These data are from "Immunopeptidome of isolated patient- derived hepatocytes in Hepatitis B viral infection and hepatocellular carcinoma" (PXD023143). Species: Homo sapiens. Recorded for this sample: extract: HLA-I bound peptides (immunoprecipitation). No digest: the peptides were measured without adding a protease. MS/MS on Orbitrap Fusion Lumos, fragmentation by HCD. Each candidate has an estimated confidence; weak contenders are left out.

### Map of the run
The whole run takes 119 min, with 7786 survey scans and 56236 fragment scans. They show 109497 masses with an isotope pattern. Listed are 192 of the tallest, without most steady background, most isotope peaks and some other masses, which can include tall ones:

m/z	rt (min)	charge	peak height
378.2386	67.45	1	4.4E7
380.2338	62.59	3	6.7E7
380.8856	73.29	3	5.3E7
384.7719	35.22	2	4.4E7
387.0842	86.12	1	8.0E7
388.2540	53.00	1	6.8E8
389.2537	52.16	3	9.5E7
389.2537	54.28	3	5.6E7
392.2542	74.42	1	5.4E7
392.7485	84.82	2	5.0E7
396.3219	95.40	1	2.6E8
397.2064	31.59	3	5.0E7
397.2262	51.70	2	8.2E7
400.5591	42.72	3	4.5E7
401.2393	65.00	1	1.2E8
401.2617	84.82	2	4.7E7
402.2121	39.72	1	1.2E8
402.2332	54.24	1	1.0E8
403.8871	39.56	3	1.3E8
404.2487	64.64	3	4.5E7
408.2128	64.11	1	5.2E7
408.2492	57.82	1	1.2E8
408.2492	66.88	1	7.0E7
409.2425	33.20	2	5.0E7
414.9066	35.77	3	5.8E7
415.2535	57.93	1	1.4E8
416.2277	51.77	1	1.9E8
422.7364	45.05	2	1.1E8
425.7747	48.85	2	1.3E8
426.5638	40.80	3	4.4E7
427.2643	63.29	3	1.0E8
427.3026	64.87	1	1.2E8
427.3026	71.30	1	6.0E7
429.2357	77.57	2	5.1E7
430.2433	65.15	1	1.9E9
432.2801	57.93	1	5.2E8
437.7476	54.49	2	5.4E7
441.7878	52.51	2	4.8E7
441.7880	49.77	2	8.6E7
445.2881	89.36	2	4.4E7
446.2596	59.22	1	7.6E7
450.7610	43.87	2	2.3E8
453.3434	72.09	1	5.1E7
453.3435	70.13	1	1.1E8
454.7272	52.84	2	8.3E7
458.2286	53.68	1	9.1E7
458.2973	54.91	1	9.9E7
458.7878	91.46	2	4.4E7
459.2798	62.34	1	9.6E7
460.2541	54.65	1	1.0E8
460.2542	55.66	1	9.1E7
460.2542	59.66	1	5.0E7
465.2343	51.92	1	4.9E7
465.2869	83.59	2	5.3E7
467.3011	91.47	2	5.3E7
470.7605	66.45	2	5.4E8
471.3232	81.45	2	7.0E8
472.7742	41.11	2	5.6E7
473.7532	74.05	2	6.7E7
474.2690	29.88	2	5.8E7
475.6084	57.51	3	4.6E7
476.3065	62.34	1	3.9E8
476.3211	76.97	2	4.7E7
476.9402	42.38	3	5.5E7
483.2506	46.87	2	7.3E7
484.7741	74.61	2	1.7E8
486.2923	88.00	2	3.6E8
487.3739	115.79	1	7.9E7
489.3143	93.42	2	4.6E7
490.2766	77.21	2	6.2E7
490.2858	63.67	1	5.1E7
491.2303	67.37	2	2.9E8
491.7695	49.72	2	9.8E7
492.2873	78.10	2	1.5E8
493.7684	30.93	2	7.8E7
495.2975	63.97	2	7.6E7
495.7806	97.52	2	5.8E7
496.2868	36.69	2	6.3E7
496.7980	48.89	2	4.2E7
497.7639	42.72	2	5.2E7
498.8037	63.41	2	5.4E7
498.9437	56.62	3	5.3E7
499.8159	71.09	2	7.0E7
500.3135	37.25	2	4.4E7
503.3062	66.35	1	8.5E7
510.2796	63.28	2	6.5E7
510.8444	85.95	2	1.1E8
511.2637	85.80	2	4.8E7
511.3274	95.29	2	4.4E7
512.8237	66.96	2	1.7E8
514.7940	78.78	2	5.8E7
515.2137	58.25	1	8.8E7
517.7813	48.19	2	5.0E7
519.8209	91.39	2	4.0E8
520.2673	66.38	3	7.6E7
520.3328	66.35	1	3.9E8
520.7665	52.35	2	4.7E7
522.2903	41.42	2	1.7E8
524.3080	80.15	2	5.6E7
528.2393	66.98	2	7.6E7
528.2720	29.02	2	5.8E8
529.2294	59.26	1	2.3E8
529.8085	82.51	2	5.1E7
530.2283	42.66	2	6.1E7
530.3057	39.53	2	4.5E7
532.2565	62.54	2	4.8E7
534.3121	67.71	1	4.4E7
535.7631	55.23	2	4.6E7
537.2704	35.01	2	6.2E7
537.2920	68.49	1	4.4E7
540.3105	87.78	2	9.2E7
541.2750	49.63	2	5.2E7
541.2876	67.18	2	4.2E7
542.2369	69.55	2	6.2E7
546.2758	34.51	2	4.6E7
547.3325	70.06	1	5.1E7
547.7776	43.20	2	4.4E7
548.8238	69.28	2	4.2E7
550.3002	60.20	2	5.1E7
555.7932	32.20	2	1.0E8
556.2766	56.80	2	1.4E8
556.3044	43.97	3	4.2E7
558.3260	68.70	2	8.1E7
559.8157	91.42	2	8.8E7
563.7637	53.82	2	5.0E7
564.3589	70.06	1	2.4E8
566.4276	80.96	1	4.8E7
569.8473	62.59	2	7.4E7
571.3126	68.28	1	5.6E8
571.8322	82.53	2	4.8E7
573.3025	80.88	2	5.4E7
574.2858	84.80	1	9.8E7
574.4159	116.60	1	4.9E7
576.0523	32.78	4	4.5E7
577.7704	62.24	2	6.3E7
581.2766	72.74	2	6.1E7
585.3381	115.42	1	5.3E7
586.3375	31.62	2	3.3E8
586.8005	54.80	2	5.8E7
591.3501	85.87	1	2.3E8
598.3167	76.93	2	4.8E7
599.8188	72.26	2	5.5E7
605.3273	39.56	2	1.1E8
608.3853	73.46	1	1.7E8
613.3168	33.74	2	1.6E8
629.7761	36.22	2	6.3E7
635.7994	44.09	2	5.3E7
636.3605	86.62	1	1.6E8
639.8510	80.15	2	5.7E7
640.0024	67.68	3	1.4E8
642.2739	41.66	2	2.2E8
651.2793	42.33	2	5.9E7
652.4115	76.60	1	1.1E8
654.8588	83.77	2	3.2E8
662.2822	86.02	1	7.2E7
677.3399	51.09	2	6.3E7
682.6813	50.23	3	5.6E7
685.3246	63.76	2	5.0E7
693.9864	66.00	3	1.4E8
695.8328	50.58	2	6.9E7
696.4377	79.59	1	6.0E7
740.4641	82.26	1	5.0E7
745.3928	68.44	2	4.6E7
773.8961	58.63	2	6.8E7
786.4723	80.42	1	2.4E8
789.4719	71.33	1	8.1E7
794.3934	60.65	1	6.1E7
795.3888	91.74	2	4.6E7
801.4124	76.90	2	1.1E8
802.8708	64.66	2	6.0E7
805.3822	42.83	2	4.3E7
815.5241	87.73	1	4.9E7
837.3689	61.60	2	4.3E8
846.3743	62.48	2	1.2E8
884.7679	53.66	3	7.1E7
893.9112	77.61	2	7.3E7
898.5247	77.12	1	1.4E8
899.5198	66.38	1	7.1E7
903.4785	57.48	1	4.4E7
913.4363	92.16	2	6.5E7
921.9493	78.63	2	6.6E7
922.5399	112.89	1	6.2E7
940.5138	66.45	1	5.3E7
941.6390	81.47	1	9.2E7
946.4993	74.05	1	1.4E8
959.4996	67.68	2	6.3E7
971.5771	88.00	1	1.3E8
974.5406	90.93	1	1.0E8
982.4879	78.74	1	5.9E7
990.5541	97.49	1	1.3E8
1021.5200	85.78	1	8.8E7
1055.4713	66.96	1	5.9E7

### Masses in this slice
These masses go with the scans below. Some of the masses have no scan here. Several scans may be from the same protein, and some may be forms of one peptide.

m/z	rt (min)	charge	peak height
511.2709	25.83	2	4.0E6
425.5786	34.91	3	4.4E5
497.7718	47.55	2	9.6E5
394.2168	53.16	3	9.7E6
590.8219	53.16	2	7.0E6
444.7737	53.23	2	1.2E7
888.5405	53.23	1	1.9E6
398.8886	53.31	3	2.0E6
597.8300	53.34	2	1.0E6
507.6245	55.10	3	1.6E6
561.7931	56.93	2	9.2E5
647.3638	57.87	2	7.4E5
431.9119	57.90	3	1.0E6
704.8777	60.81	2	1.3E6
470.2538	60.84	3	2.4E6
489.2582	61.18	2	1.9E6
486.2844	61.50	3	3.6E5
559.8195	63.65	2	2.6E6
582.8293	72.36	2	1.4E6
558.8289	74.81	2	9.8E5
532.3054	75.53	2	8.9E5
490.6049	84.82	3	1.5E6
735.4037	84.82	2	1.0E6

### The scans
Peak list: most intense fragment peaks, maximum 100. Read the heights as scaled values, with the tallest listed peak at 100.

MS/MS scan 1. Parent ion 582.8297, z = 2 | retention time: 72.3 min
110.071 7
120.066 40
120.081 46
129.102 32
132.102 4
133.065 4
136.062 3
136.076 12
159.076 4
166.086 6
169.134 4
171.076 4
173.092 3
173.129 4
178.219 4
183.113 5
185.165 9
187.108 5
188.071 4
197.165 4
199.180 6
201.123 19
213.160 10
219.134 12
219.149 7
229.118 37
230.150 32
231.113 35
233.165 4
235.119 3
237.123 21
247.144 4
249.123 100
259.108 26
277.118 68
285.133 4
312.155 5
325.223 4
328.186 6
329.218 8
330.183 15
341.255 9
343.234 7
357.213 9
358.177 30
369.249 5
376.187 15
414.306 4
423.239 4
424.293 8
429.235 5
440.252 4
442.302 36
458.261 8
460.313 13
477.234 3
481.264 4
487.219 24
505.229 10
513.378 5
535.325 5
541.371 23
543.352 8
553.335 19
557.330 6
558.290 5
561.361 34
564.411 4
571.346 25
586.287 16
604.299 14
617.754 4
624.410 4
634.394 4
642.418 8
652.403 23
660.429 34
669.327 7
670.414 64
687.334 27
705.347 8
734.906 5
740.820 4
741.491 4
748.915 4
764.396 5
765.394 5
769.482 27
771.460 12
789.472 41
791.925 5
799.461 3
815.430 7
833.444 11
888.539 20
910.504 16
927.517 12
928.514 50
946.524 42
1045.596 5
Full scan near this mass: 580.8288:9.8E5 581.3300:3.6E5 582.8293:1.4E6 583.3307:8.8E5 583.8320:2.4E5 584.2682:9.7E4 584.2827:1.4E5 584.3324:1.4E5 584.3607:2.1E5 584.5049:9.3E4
Plausible peptides:
1) EFVEVTKLVT (very strong)
Source protein: Albumin (ALB, P02769, Bos taurus), a common contaminant
Fragment assignments: 249.12 is a2, 277.12 is b2, 928.51 is b8-H2O, 120.08 is imm F, 946.52 is b8, 789.47 is y7, 120.07 is y1, 229.12 is internal VE, 442.30 is y4-H2O, 660.43 is y6, 561.36 is y5, 230.15 is internal TK, 358.18 is b3-H2O, 687.33 is b6-H2O, 259.11 is b2-H2O, 487.22 is b4-H2O, 888.54 is y8, 201.12 is y2-H2O, 586.29 is b5-H2O, 376.19 is b3, 604.30 is b5, 460.31 is y4, 219.13 is y2, 771.46 is y7-H2O, 833.44 is b7, 505.23 is b4, 213.16 is internal LV, 185.17 is internal LV-CO, 341.26 is internal KLV, 543.35 is y5-H2O, 329.22 is internal VTK, 458.26 is internal EVTK, 705.35 is b6, 642.42 is y6-H2O, 815.43 is b7-H2O, 219.15 is internal FV-CO, 343.23 is internal TKL, 328.19 is internal VEV, 429.24 is internal VEVT, 1045.60 is b9, 247.14 is internal FV, 325.22 is internal TKL-H2O, 477.23 is a4

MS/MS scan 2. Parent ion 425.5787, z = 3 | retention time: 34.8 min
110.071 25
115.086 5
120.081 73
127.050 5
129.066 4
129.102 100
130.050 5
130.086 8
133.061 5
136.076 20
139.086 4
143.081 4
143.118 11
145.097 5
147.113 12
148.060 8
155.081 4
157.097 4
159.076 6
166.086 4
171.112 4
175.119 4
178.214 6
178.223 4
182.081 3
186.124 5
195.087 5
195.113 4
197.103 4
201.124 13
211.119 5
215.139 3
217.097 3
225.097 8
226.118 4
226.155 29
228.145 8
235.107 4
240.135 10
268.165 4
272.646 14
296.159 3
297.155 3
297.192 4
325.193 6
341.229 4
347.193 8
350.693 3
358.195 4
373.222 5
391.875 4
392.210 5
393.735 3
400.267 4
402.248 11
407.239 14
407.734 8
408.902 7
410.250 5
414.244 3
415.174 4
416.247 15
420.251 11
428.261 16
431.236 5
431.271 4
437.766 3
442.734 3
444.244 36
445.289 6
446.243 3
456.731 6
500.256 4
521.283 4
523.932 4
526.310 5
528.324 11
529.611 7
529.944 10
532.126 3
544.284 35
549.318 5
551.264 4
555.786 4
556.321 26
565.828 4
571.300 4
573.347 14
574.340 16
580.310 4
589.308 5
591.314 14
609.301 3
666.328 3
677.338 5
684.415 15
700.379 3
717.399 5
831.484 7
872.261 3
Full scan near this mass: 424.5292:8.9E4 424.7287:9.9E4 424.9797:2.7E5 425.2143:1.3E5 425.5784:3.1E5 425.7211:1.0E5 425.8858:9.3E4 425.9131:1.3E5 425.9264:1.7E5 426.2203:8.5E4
Plausible peptides:
1) ARLSQKFPKAE (very strong)
Source protein: Albumin (ALB, P02769, Bos taurus), a common contaminant
Fragment assignments: 120.08 is imm F, 444.24 is y4, 556.32 is b5, 428.26 is b4, 416.25 is b7++, 684.42 is b6, 591.31 is y5, 407.24 is b7-H2O++, 528.32 is a5, 407.73 is b7-NH3++, 148.06 is y1, 347.19 is y3, 228.15 is b2, 831.48 is b7, 211.12 is b2-NH3, 130.05 is y1-H2O, 373.22 is internal KFP, 410.25 is b4-H2O, 341.23 is b3, 297.19 is internal PKA, 400.27 is a4, 296.16 is y5++

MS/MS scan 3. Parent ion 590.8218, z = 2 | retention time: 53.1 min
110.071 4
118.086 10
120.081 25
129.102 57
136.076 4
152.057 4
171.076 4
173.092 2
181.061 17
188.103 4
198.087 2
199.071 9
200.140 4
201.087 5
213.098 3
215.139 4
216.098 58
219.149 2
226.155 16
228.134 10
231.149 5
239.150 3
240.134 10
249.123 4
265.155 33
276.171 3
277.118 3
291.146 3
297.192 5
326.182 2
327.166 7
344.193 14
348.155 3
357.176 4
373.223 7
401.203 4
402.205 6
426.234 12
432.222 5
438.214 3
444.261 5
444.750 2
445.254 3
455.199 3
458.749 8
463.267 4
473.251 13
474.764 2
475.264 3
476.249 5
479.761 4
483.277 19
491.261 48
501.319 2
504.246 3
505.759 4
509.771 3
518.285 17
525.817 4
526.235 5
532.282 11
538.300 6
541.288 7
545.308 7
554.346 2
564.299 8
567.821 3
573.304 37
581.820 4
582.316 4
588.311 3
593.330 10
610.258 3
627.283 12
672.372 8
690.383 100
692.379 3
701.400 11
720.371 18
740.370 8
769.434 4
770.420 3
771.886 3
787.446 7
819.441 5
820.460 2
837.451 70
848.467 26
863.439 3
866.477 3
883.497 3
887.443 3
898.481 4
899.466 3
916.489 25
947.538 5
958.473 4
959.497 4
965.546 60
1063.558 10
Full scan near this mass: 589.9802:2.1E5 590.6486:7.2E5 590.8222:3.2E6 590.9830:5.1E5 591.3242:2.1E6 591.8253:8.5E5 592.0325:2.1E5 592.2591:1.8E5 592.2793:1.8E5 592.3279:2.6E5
Plausible peptides:
1) SQKFPKAEFV (very strong)
Source protein: Albumin (ALB, P02769, Bos taurus), a common contaminant
Fragment assignments: 690.38 is y6, 837.45 is y7, 965.55 is y8, 216.10 is b2, 491.26 is b4, 573.30 is internal PKAEF, 265.16 is y2, 120.08 is imm F, 916.49 is b8, 483.28 is y8++, 226.16 is internal PK, 344.19 is b3, 473.25 is b4-H2O, 426.23 is internal PKAE, 532.28 is b9++, 1063.56 is b9, 118.09 is y1, 593.33 is y5, 199.07 is b2-NH3, 458.75 is b8++, 672.37 is y6-H2O, 373.22 is internal KFP, 787.45 is b7, 327.17 is b3-NH3, 538.30 is y9-H2O++, 819.44 is y7-H2O, 444.26 is internal FPKA, 476.25 is internal KAEF, 297.19 is internal PKA, 947.54 is y8-H2O, 201.09 is internal AE, 463.27 is a4, 769.43 is b7-H2O, 200.14 is internal KA, 581.82 is prec-H2O++, 249.12 is internal EF-CO, 188.10 is a2, 898.48 is b8-H2O, 276.17 is internal KF, 277.12 is internal EF, 348.16 is internal AEF, 899.47 is b8-NH3, 588.31 is b5, 770.42 is b7-NH3, 173.09 is internal AE-CO, 326.18 is b3-H2O, 198.09 is b2-H2O, 501.32 is internal KFPK, 474.76 is y8-NH3++

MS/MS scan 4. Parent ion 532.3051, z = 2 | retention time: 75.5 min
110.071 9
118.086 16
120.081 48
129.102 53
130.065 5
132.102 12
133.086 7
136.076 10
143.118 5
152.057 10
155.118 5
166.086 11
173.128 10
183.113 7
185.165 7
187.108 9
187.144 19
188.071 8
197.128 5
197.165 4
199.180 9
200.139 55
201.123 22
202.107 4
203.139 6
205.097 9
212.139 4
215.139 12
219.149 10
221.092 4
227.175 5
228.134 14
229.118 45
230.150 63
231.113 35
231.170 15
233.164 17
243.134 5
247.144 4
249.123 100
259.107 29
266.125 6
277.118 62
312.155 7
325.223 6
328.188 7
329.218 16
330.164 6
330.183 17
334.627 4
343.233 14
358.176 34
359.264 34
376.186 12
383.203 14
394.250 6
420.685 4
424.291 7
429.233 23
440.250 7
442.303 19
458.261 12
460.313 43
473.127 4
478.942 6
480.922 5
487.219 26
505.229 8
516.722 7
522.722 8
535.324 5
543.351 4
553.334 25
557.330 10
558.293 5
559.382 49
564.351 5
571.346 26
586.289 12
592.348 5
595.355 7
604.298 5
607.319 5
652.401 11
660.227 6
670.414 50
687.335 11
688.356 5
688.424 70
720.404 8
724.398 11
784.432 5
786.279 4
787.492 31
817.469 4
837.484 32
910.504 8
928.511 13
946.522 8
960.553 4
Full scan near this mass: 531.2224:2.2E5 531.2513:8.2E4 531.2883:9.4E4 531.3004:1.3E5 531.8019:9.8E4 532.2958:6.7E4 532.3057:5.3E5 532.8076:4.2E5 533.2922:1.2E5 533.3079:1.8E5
Compared with scan 1, the neutral mass is about 101.05 Da lighter. Recurring here: scan 1's b2, b3, b4, b5 and b8. Shifted by that mass: that scan's y2 to 118.09 (y1 here), y4 to 359.26 (y3 here), y5 to 460.31 (y4 here), y6 to 559.38 (y5 here), y7 to 688.42 (y6 here).
Plausible peptides:
1) EFVEVTKLV (very strong)
Source protein: Albumin (ALB, P02769, Bos taurus), a common contaminant
Fragment assignments: 249.12 is a2, 688.42 is y6, 230.15 is internal TK, 277.12 is b2, 670.41 is y6-H2O, 559.38 is y5, 120.08 is imm F, 229.12 is internal VE, 460.31 is y4, 358.18 is b3-H2O, 359.26 is y3, 787.49 is y7, 259.11 is b2-H2O, 487.22 is b4-H2O, 429.23 is internal VEVT, 201.12 is internal VT, 442.30 is y4-H2O, 118.09 is y1, 329.22 is internal VTK, 231.17 is y2, 343.23 is internal TKL, 928.51 is b8-H2O, 376.19 is b3, 586.29 is b5-H2O, 458.26 is internal EVTK, 687.34 is b6-H2O, 173.13 is internal VT-CO, 219.15 is internal FV-CO, 505.23 is b4, 946.52 is b8, 328.19 is internal VEV, 183.11 is internal VT-H2O, 312.16 is internal EVT-H2O, 330.16 is internal EVT, 325.22 is internal TKL-H2O, 394.25 is y7++, 604.30 is b5, 247.14 is internal FV, 212.14 is internal TK-H2O
Apparently also in the isolation window: NIIELVHQV/2 at m/z 532.81, with 228.13 is b2, 383.20 is y3, 595.36 is y5, 724.40 is y6, 837.48 is y7

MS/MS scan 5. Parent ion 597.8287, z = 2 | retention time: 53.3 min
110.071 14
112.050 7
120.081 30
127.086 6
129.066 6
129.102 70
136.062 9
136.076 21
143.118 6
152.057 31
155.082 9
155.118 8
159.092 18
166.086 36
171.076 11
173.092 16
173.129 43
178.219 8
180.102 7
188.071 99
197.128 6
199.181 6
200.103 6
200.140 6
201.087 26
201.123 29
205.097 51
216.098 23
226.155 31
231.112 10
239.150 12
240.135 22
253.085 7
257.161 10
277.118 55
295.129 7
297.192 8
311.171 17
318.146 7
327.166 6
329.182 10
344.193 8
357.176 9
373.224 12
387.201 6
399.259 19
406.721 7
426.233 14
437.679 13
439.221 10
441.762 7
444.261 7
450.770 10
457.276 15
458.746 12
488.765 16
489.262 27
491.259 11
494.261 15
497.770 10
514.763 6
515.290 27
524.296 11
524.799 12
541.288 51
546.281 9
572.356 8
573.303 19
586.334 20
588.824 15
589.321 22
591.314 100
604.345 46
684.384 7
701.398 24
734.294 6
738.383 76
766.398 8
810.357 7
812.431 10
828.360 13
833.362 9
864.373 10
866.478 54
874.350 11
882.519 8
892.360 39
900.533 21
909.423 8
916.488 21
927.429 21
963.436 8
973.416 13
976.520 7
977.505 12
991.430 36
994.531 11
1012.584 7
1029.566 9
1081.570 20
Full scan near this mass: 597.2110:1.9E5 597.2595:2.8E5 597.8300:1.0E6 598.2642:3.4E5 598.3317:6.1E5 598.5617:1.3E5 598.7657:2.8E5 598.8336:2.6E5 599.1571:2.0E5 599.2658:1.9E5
Plausible peptides:
1) LSQKFPKAEF (very strong)
Source protein: Albumin (ALB, P02769, Bos taurus), a common contaminant
Fragment assignments: 591.31 is y5, 738.38 is y6, 277.12 is y2-H2O, 866.48 is y7, 541.29 is y9++, 604.35 is b5, 173.13 is a2, 166.09 is y1, 226.16 is internal PK, 120.08 is imm F, 201.12 is b2, 489.26 is y8-NH3++, 515.29 is b9++, 201.09 is internal AE, 701.40 is b6, 216.10 is internal SQ, 589.32 is prec-NH3++, 900.53 is b8, 586.33 is b5-H2O, 1081.57 is y9, 573.30 is y5-H2O, 311.17 is b3-H2O, 488.77 is y8-H2O++, 173.09 is internal AE-CO, 588.82 is prec-H2O++, 494.26 is y4, 457.28 is b4, 426.23 is internal PKAE, 977.51 is y8-NH3, 373.22 is internal KFP, 491.26 is internal SQKF, 994.53 is y8, 497.77 is y8++, 450.77 is b8++, 257.16 is internal QK, 329.18 is b3, 1029.57 is b9, 297.19 is internal PKA, 882.52 is b8-H2O, 344.19 is internal SQK, 444.26 is internal FPKA, 976.52 is y8-H2O, 441.76 is b8-H2O++, 295.13 is y2, 200.14 is internal KA

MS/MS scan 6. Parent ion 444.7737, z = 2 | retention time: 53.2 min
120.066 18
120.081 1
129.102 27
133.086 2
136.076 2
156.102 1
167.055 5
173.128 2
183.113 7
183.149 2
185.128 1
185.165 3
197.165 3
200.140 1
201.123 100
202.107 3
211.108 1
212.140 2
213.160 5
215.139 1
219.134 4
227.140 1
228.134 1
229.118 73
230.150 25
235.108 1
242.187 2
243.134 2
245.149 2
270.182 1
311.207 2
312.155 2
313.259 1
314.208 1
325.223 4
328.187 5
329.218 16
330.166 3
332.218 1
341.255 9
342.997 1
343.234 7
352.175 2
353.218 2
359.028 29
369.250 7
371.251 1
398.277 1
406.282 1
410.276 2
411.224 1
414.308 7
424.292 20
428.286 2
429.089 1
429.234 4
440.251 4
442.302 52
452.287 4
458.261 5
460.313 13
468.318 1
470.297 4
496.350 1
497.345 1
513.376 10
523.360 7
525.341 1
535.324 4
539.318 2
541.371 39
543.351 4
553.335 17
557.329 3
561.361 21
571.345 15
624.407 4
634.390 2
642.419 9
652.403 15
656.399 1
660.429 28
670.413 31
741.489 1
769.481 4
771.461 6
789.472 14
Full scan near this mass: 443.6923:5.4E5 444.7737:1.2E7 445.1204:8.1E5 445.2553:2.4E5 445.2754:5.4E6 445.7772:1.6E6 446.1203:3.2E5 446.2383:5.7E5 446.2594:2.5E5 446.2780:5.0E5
Against scan 1, the neutral mass is about 276.11 Da lighter. Recurring here: scan 1's y1, y2, y4, y5, y6 and y7. Moved by the same mass: that scan's b4 to 229.12 (b2 here), b5 to 328.19 (b3 here), b6 to 429.23 (b4 here), b7 to 557.33 (b5 here), b8 to 670.41 (b6 here).
Plausible peptides:
1) VEVTKLVT (very strong)
Source protein: Albumin (ALB, P02769, Bos taurus), a common contaminant
Fragment assignments: 201.12 is a2, 229.12 is b2, 442.30 is y4-H2O, 670.41 is b6, 660.43 is y6, 230.15 is internal TK, 561.36 is y5, 120.07 is y1, 329.22 is internal VTK, 652.40 is b6-H2O, 789.47 is y7, 460.31 is y4, 341.26 is internal KLV, 642.42 is y6-H2O, 343.23 is internal TKL, 771.46 is y7-H2O, 213.16 is internal LV, 458.26 is internal EVTK, 328.19 is b3, 769.48 is b7, 543.35 is y5-H2O, 325.22 is internal TKL-H2O, 219.13 is y2, 429.23 is b4, 557.33 is b5, 185.17 is internal LV-CO, 330.17 is internal EVT, 539.32 is b5-H2O, 212.14 is internal TK-H2O, 311.21 is internal VTK-H2O, 312.16 is internal EVT-H2O, 242.19 is internal KL, 211.11 is b2-H2O, 314.21 is y3-H2O, 741.49 is a7, 411.22 is b4-H2O, 332.22 is y3

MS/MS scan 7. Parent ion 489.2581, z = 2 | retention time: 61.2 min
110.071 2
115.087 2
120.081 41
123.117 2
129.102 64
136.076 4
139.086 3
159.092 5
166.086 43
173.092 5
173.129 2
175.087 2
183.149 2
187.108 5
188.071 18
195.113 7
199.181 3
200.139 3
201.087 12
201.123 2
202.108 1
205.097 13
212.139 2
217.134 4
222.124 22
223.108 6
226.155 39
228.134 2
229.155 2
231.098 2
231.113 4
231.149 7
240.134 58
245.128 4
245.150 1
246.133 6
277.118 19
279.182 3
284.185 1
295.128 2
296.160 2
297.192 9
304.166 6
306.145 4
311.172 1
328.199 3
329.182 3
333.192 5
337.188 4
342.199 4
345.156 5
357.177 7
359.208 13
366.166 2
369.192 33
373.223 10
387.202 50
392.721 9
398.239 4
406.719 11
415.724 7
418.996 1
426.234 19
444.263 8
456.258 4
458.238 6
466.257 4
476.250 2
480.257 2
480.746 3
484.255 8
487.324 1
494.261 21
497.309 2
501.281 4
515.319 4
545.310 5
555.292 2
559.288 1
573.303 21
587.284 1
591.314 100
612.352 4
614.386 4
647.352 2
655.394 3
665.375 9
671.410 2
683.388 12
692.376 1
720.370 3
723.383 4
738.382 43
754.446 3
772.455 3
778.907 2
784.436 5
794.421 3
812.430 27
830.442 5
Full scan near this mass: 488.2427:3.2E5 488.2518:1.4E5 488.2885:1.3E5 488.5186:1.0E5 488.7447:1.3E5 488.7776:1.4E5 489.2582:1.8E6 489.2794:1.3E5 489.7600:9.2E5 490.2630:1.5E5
Against scan 5, the neutral mass is about 217.14 Da lighter. Shared peaks include that scan's y1, y2, y4, y5 and y6. Shifted by that mass, divided by the ion's charge: that scan's b4 to 240.13 (b2 here), b5 to 387.20 (b3 here), b6 to 484.26 (b4 here), b8 to 683.39 (b6 here), b8++ to 342.20 (b6++ here).
Plausible peptides:
1) (-17.03)-QKFPKAEF (very strong)
Source protein: Albumin (ALB, P02769, Bos taurus), a common contaminant
Fragment assignments: 591.31 is y5, 240.13 is b2, 387.20 is b3, 166.09 is y1, 738.38 is y6, 120.08 is imm F, 226.16 is internal PK, 369.19 is b3-H2O, 812.43 is b7, 222.12 is b2-H2O, 573.30 is y5-H2O, 494.26 is y4, 277.12 is y2-H2O, 426.23 is internal PKAE, 359.21 is a3, 201.09 is internal AE, 683.39 is b6, 406.72 is b7++, 373.22 is internal KFP, 297.19 is internal PKA, 665.38 is b6-H2O, 444.26 is internal FPKA, 484.26 is b4, 223.11 is b2-NH3, 333.19 is b6-H2O++, 173.09 is internal AE-CO, 784.44 is a7, 342.20 is b6++, 245.13 is internal FP, 456.26 is a4, 612.35 is b5, 217.13 is internal FP-CO, 329.18 is internal KAE, 200.14 is internal KA, 794.42 is b7-H2O, 655.39 is a6, 480.75 is prec-NH3++, 720.37 is y6-H2O, 212.14 is a2, 476.25 is y4-H2O, 480.26 is prec-H2O++, 296.16 is y5++, 366.17 is y3, 295.13 is y2, 311.17 is internal KAE-H2O
Apparently also in the isolation window: KTSVVVGTW/2 at m/z 488.78, with 205.10 is y1, 306.15 is y2, 515.32 is b5, 614.39 is b6, 671.41 is b7, 772.46 is b8

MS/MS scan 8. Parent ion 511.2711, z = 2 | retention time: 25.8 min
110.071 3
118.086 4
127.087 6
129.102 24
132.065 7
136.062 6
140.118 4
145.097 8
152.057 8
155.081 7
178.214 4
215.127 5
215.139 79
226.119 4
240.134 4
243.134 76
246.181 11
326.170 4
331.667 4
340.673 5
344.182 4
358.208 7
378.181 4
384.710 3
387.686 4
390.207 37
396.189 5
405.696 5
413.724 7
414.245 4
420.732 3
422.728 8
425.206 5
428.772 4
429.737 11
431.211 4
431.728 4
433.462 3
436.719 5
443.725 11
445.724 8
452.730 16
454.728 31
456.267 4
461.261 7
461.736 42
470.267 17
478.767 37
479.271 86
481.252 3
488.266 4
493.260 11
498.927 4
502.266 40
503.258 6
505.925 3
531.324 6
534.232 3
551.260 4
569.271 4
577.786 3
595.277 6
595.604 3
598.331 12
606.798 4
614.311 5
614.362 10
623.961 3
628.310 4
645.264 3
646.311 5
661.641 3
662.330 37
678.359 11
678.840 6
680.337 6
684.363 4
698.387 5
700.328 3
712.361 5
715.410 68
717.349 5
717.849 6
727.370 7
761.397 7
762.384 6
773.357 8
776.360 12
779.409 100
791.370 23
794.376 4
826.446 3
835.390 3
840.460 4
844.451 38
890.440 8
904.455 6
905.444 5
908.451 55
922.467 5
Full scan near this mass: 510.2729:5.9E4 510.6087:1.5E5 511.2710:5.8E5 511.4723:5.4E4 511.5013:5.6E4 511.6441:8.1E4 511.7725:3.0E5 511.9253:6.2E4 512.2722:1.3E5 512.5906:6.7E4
Plausible peptides:
1) IETM(+15.99)REKV (very strong)
Source protein: Albumin (ALB, P02769, Bos taurus), a common contaminant
Fragment assignments: 779.41 is y6, 479.27 is prec-CH4SO++, 215.14 is a2, 243.13 is b2, 715.41 is y6-CH4SO, 908.45 is y7, 502.27 is prec-H2O++, 844.45 is y7-CH4SO, 390.21 is y6++, 454.73 is y7++, 452.73 is b7++, 776.36 is b6, 246.18 is y2, 678.36 is y5, 443.73 is b7-H2O++, 614.36 is y5-CH4SO, 890.44 is y7-H2O, 422.73 is y7-CH4SO++, 445.72 is y7-H2O++, 761.40 is y6-H2O, 358.21 is y6-CH4SO++, 531.32 is y4, 904.46 is b7, 762.38 is y6-NH3, 712.36 is b6-CH4SO, 840.46 is b7-CH4SO, 344.18 is b3, 414.25 is internal REK, 326.17 is b3-H2O, 118.09 is y1, 534.23 is internal ETM(+15.99)R

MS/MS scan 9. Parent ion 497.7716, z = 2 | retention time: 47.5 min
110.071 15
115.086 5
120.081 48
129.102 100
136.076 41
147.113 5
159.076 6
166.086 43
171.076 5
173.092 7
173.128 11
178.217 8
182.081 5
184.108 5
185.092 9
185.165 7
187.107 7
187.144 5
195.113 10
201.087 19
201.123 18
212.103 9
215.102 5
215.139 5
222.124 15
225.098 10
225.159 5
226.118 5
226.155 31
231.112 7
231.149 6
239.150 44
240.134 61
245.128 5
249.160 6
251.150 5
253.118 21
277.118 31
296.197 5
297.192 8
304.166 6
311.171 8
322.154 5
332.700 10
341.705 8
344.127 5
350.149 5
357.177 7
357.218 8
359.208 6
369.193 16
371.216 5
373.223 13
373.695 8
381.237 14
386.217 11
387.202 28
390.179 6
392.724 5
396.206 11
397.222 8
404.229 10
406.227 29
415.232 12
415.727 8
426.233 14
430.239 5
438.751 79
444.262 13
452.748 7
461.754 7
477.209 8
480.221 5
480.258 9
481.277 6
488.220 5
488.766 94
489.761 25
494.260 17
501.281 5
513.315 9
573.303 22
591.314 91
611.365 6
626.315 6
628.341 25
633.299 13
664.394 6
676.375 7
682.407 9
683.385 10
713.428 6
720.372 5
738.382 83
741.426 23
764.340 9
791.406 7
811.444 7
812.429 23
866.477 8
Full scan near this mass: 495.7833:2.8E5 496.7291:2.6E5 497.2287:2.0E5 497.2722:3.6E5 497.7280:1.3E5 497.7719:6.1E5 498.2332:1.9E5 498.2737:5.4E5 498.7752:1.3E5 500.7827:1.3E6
Against scan 7, the neutral mass is about 17.03 Da heavier. Shared peaks include that scan's y1, y4, y5 and y6. Shifted by that mass, divided by the ion's charge: scan 7's b3 to 404.23, b4 to 501.28, b7++ to 415.23.
Plausible peptides:
1) QKFPKAEF (very strong)
Source protein: Albumin (ALB, P02769, Bos taurus), a common contaminant
Fragment assignments: 488.77 is prec-H2O++, 591.31 is y5, 738.38 is y6, 240.13 is b2-NH3, 120.08 is imm F, 239.15 is b2-H2O, 166.09 is y1, 277.12 is y2-H2O, 226.16 is internal PK, 406.23 is b7-H2O++, 387.20 is b3-NH3, 812.43 is b7-NH3, 573.30 is y5-H2O, 201.09 is internal AE, 494.26 is y4, 426.23 is internal PKAE, 444.26 is internal FPKA, 373.22 is internal KFP, 415.23 is b7++, 386.22 is b3-H2O, 404.23 is b3, 683.39 is b6-NH3, 682.41 is b6-H2O, 297.19 is internal PKA, 866.48 is y7, 341.71 is b6-H2O++, 811.44 is b7-H2O, 173.09 is internal AE-CO, 611.37 is b5-H2O, 245.13 is internal FP, 501.28 is b4, 720.37 is y6-H2O

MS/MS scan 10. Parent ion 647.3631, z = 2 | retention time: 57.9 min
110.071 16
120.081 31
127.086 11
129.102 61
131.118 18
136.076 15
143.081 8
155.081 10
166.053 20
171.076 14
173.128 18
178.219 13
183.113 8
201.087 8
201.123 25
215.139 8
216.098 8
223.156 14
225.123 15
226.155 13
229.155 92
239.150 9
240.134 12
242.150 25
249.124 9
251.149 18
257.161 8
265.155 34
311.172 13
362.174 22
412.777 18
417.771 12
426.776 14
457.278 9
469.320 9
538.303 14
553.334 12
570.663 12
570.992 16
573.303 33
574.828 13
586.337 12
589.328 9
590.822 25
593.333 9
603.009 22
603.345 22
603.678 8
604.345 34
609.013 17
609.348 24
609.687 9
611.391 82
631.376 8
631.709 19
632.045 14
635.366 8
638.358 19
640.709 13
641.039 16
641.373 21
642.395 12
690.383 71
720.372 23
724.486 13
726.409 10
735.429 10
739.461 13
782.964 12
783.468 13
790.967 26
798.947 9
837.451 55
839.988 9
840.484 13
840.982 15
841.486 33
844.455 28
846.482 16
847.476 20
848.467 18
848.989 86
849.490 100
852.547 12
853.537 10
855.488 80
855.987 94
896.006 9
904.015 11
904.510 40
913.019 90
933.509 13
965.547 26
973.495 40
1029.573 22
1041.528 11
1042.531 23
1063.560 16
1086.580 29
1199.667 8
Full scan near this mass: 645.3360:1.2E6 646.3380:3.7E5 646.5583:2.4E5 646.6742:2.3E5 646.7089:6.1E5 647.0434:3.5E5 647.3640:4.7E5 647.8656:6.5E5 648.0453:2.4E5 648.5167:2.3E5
Relative to scan 5, this peptide measures about 99.07 Da heavier. Recurring here: scan 5's b2, b4, b5 and b9. Moved by the same mass: scan 5's y1 to 265.16 (y2 here), y4 to 593.33 (y5 here), y5 to 690.38 (y6 here), y6 to 837.45 (y7 here), y7 to 965.55 (y8 here).
Plausible peptides:
1) LSQKFPKAEFV (very strong)
Source protein: Albumin (ALB, P02769, Bos taurus), a common contaminant
Fragment assignments: 690.38 is y6, 837.45 is y7, 604.35 is b5, 265.16 is y2, 120.08 is imm F, 965.55 is y8, 201.12 is b2, 590.82 is y10++, 1029.57 is b9, 638.36 is prec-H2O++, 173.13 is a2, 538.30 is y9-H2O++, 311.17 is b3-H2O, 586.34 is b5-H2O, 593.33 is y5, 457.28 is b4, 183.11 is b2-H2O
Apparently also in the isolation window: IQNVRKILESDRKEPL/3 at m/z 646.71, with 229.16 is y2, 242.15 is b2, 642.40 is y5, 739.46 is b6, 844.46 is y7, 852.55 is b7, 973.50 is y8, 1086.58 is y9, 1199.67 is y10

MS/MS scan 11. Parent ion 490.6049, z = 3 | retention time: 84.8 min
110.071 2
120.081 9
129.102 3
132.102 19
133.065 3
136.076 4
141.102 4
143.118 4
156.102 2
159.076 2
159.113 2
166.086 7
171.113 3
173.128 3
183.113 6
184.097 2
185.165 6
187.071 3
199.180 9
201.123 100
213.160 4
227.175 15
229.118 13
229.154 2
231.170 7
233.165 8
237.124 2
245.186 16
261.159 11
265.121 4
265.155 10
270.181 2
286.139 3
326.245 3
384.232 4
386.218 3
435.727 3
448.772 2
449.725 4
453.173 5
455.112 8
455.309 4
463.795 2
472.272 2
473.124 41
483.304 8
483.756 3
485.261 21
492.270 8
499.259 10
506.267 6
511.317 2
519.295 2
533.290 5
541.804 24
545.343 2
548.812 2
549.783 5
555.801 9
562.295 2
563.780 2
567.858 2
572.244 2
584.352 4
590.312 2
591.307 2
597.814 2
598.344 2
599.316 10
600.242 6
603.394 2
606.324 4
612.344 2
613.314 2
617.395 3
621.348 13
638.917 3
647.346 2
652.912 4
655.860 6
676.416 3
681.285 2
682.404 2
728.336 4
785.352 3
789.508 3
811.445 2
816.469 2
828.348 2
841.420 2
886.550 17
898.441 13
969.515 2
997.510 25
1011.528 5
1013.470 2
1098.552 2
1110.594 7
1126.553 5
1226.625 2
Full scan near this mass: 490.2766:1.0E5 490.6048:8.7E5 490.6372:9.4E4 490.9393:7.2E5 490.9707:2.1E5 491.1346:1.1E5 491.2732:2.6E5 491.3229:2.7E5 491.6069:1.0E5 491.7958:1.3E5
Plausible peptides:
1) DLGEEHFKGLVLI (very strong)
Source protein: Albumin (ALB, P02769, Bos taurus), a common contaminant
Fragment assignments: 201.12 is a2, 132.10 is y1, 245.19 is y2, 227.18 is y2-H2O, 621.35 is y11++, 229.12 is b2, 120.08 is imm F, 1126.55 is b10, 453.17 is internal GEEH, 286.14 is b3, 326.25 is y3-H2O, 828.35 is b7, 563.78 is b10++, 270.18 is internal GLV, 463.80 is y8++, 110.07 is imm H, 681.29 is b6, 1098.55 is a10, 1013.47 is b9, 612.34 is y11-H2O++, 613.31 is b11++

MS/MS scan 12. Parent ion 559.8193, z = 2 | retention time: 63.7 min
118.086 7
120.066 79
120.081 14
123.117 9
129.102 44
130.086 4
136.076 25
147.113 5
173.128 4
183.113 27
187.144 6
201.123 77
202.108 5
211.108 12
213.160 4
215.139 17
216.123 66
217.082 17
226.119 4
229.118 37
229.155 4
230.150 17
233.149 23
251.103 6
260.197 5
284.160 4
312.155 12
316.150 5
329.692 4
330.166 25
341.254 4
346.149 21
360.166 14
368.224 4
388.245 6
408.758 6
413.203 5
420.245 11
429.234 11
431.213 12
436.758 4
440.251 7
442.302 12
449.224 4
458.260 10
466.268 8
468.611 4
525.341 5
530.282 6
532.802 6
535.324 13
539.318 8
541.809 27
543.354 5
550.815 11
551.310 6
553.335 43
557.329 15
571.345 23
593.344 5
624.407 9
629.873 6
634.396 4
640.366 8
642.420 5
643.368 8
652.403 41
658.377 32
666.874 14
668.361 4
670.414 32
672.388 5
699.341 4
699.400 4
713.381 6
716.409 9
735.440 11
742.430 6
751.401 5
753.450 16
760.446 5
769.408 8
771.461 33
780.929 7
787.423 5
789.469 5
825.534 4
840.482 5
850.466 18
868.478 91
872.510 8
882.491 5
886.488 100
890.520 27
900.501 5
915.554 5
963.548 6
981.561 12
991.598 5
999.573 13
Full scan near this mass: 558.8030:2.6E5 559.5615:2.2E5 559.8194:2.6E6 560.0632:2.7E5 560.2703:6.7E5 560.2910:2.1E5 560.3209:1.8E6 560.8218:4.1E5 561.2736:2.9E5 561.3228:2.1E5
Plausible peptides:
1) EVTKLVTDLT (very strong)
Source protein: Albumin (ALB, P02769, Bos taurus), a common contaminant
Fragment assignments: 886.49 is b8, 868.48 is b8-H2O, 120.07 is y1, 201.12 is a2, 553.34 is b5-H2O, 652.40 is b6-H2O, 229.12 is b2, 771.46 is b7, 670.41 is b6, 890.52 is y8, 330.17 is b3, 571.35 is b5, 233.15 is y2, 215.14 is y2-H2O, 217.08 is internal TD, 230.15 is internal TK, 753.45 is b7-H2O, 999.57 is b9, 981.56 is b9-H2O, 312.16 is b3-H2O, 442.30 is internal VTKL, 431.21 is y4-H2O, 211.11 is b2-H2O, 429.23 is internal LVTD, 550.82 is prec-H2O++, 458.26 is b4, 643.37 is y6-H2O, 872.51 is y8-H2O, 440.25 is b4-H2O, 530.28 is y5-H2O, 551.31 is prec-NH3++, 316.15 is internal VTD, 789.47 is y7, 543.35 is a5, 642.42 is a6, 449.22 is y4, 341.25 is internal KLV, 436.76 is y8-H2O++, 213.16 is internal LV

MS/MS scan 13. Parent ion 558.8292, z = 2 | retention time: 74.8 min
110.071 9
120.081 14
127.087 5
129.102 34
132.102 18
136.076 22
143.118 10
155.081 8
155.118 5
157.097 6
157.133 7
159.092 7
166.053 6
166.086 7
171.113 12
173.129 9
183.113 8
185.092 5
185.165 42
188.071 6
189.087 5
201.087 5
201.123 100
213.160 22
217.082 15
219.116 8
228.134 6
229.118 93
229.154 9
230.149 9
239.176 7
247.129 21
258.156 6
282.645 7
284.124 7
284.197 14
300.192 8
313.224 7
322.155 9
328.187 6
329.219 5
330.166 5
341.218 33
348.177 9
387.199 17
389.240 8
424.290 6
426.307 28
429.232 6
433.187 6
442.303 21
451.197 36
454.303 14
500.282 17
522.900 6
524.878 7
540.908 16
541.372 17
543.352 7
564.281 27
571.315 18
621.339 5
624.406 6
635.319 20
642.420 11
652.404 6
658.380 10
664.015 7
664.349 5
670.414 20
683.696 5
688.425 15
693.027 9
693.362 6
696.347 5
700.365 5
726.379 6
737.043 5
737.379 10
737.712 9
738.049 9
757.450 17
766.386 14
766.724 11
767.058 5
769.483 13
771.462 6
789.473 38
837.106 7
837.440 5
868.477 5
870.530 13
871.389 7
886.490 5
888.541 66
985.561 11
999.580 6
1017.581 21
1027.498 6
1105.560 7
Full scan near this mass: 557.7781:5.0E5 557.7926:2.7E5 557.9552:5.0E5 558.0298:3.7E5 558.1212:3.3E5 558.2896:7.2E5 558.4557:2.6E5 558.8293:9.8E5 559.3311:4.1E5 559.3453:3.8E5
Against scan 6, this peptide measures about 228.11 Da heavier. Recurring here: scan 6's b2, b3, b4, b6 and b7. Moved by the same mass: scan 6's y1 to 348.18 (y3 here), y4 to 688.43 (y6 here), y5 to 789.47 (y7 here), y6 to 888.54 (y8 here), y7 to 1017.58 (y9 here).
Plausible peptides:
1) VEVTKLVTDL (very strong)
Source protein: Albumin (ALB, P02769, Bos taurus), a common contaminant
Fragment assignments: 201.12 is a2, 229.12 is b2, 888.54 is y8, 789.47 is y7, 247.13 is y2, 1017.58 is y9, 442.30 is internal VTKL, 670.41 is b6, 132.10 is y1, 688.43 is y6, 769.48 is b7, 870.53 is b8, 642.42 is a6, 985.56 is b9, 348.18 is y3, 300.19 is a3, 771.46 is y7-H2O, 652.40 is b6-H2O, 429.23 is b4, 999.58 is y9-H2O, 328.19 is b3, 330.17 is y3-H2O, 329.22 is internal VTK

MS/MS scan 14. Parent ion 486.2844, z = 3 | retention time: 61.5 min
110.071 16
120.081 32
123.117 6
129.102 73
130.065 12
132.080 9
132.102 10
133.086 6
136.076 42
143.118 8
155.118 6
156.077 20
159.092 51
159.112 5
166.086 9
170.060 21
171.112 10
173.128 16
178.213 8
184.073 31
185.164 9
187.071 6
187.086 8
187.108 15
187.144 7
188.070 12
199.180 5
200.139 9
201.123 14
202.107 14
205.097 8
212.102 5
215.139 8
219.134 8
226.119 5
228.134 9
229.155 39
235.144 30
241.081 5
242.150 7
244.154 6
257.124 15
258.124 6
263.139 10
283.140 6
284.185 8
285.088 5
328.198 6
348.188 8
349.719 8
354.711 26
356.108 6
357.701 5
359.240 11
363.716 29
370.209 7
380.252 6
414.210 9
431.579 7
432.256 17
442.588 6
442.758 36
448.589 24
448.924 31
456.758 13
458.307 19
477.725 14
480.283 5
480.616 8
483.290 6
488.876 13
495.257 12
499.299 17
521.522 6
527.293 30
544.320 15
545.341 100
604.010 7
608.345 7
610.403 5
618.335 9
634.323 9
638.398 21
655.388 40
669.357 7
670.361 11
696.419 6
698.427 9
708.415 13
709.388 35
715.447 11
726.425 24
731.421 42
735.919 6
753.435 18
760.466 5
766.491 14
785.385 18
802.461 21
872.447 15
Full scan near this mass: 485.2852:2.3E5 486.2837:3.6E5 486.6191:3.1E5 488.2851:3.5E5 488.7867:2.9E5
Plausible peptides:
1) GERALKAWSVARL (very strong)
Source protein: Albumin (ALB, P02769, Bos taurus), a common contaminant
Fragment assignments: 545.34 is y5, 159.09 is imm W, 731.42 is y6, 655.39 is b6, 527.29 is b5, 363.72 is b7++, 354.71 is b7-H2O++, 726.43 is b7, 802.46 is y7, 458.31 is y4, 499.30 is a5, 456.76 is b8++, 708.42 is b7-H2O, 359.24 is y3, 132.10 is y1, 414.21 is b4, 698.43 is a7, 480.62 is prec-H2O+++ isotope, 187.07 is b2, 328.20 is b6++, 357.70 is y6-NH3++, 480.28 is prec-H2O+++

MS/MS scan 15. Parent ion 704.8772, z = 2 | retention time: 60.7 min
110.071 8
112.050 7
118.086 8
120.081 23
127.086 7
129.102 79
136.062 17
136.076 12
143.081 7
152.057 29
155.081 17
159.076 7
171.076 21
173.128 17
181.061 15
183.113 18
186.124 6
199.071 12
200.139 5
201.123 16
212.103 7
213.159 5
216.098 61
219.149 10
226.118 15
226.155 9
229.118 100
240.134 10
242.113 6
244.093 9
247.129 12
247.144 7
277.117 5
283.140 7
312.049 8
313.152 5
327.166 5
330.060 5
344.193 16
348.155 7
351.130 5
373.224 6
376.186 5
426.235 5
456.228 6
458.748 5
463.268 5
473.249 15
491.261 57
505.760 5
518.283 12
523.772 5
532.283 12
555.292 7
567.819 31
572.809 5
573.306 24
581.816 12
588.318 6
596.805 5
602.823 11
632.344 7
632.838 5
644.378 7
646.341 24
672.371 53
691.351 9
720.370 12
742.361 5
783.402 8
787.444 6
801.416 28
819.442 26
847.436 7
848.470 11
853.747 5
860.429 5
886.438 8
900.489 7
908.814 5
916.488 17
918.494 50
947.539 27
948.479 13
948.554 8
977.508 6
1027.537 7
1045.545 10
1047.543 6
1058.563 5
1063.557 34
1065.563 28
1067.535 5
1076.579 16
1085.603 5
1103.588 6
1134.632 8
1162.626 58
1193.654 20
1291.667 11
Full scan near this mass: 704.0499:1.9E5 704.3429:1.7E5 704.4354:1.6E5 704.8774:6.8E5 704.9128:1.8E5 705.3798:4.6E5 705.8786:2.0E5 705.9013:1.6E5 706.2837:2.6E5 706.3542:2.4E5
Against scan 3, this peptide measures about 228.11 Da heavier. Shared peaks include scan 3's b4, b5, b7, b8, b8++, b9, b9++ and y1. Moved by the same mass: that scan's y6 to 918.49 (y8 here), y7 to 1065.56 (y9 here), y8 to 1193.65 (y10 here).
Plausible peptides:
1) SQKFPKAEFVEV (very strong)
Source protein: Albumin (ALB, P02769, Bos taurus), a common contaminant
Fragment assignments: 229.12 is y2-H2O, 216.10 is b2, 1162.63 is b10, 491.26 is b4, 672.37 is internal PKAEFV, 918.49 is y8, 1063.56 is b9, 1065.56 is y9, 573.31 is b10-NH3++, 646.34 is b11++, 120.08 is imm F, 1193.65 is y10, 916.49 is b8, 344.19 is b3, 473.25 is b4-H2O, 247.13 is y2, 532.28 is b9++, 581.82 is b10++, 199.07 is b2-NH3, 1291.67 is b11, 219.15 is internal FV-CO, 1045.55 is b9-H2O, 226.16 is internal PK, 118.09 is y1, 1134.63 is a10, 900.49 is y8-H2O, 348.16 is internal AEF, 247.14 is internal FV, 787.44 is b7, 373.22 is internal KFP, 1047.54 is y9-H2O, 588.32 is b5, 572.81 is b10-H2O++, 277.12 is internal EF, 523.77 is b9-NH3++, 458.75 is b8++, 463.27 is a4, 200.14 is internal KA, 426.24 is internal PKAE, 376.19 is internal EFV, 327.17 is b3-NH3

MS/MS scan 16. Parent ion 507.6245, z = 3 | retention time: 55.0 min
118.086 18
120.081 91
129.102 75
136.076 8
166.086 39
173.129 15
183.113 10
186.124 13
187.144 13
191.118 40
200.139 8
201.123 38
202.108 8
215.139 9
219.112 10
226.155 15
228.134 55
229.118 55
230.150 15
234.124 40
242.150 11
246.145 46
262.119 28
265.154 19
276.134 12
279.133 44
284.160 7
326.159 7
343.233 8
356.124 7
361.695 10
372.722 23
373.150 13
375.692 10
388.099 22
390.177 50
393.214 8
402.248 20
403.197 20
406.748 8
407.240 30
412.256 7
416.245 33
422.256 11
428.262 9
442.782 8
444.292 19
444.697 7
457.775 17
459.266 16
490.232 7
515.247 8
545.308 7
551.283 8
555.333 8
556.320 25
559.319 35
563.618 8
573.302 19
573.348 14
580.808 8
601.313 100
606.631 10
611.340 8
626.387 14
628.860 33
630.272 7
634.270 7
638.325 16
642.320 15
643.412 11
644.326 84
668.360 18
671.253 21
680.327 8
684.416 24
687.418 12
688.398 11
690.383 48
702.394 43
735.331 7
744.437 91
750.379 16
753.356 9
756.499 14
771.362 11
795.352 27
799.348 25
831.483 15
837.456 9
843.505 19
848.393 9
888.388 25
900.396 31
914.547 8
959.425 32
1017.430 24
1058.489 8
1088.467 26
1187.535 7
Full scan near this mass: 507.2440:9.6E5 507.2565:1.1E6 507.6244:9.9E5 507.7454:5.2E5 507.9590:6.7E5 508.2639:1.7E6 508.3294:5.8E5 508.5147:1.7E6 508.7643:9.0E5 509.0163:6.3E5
Compared with scan 10, the neutral mass is about 227.14 Da heavier. Shared peaks include scan 10's y2, y6 and y7. Shifted by that mass: that scan's b2 to 428.26 (b4 here), b4 to 684.42 (b6 here), b5 to 831.48 (b7 here).
Plausible peptides:
1) ARLSQKFPKAEFV (very strong)
Source protein: Albumin (ALB, P02769, Bos taurus), a common contaminant
Fragment assignments: 120.08 is imm F, 690.38 is y6, 702.39 is b12++, 416.25 is b7++, 628.86 is b11++, 407.24 is b7-H2O++, 556.32 is b5, 684.42 is b6, 265.15 is y2, 118.09 is y1, 831.48 is b7, 837.46 is y7, 428.26 is b4, 555.33 is b10-H2O++

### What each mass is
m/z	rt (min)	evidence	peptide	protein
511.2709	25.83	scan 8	IETM(+15.99)REKV	ALB of Bos taurus, a contaminant
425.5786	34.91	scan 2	ARLSQKFPKAE	ALB of Bos taurus, a contaminant
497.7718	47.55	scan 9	QKFPKAEF	ALB of Bos taurus, a contaminant
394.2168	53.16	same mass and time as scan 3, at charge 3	SQKFPKAEFV	ALB of Bos taurus, a contaminant
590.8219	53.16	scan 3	SQKFPKAEFV	ALB of Bos taurus, a contaminant
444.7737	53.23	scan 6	VEVTKLVT	ALB of Bos taurus, a contaminant
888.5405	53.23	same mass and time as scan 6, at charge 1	VEVTKLVT	ALB of Bos taurus, a contaminant
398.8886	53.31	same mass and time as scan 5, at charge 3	LSQKFPKAEF	ALB of Bos taurus, a contaminant
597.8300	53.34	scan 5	LSQKFPKAEF	ALB of Bos taurus, a contaminant
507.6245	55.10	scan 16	ARLSQKFPKAEFV	ALB of Bos taurus, a contaminant
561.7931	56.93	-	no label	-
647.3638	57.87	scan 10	LSQKFPKAEFV	ALB of Bos taurus, a contaminant
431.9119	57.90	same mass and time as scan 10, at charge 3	LSQKFPKAEFV	ALB of Bos taurus, a contaminant
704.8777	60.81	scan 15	SQKFPKAEFVEV	ALB of Bos taurus, a contaminant
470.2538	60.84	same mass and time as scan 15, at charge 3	SQKFPKAEFVEV	ALB of Bos taurus, a contaminant
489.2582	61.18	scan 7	(-17.03)-QKFPKAEF	ALB of Bos taurus, a contaminant
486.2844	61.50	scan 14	GERALKAWSVARL	ALB of Bos taurus, a contaminant
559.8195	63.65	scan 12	EVTKLVTDLT	ALB of Bos taurus, a contaminant
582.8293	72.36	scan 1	EFVEVTKLVT	ALB of Bos taurus, a contaminant
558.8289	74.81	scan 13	VEVTKLVTDL	ALB of Bos taurus, a contaminant
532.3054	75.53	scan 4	EFVEVTKLV	ALB of Bos taurus, a contaminant
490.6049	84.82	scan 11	DLGEEHFKGLVLI	ALB of Bos taurus, a contaminant
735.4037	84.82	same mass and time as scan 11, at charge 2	DLGEEHFKGLVLI	ALB of Bos taurus, a contaminant

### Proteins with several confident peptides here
- Scans 1, 2, 3, 4, 5, 6, 7, 8, 9, 10, 11, 12, 13, 14, 15 and 16: 15 peptides of Albumin (ALB, P02769, Bos taurus), a common contaminant. These scans cover residues 37-49, 205-212 and 230-262 of its 607 residues.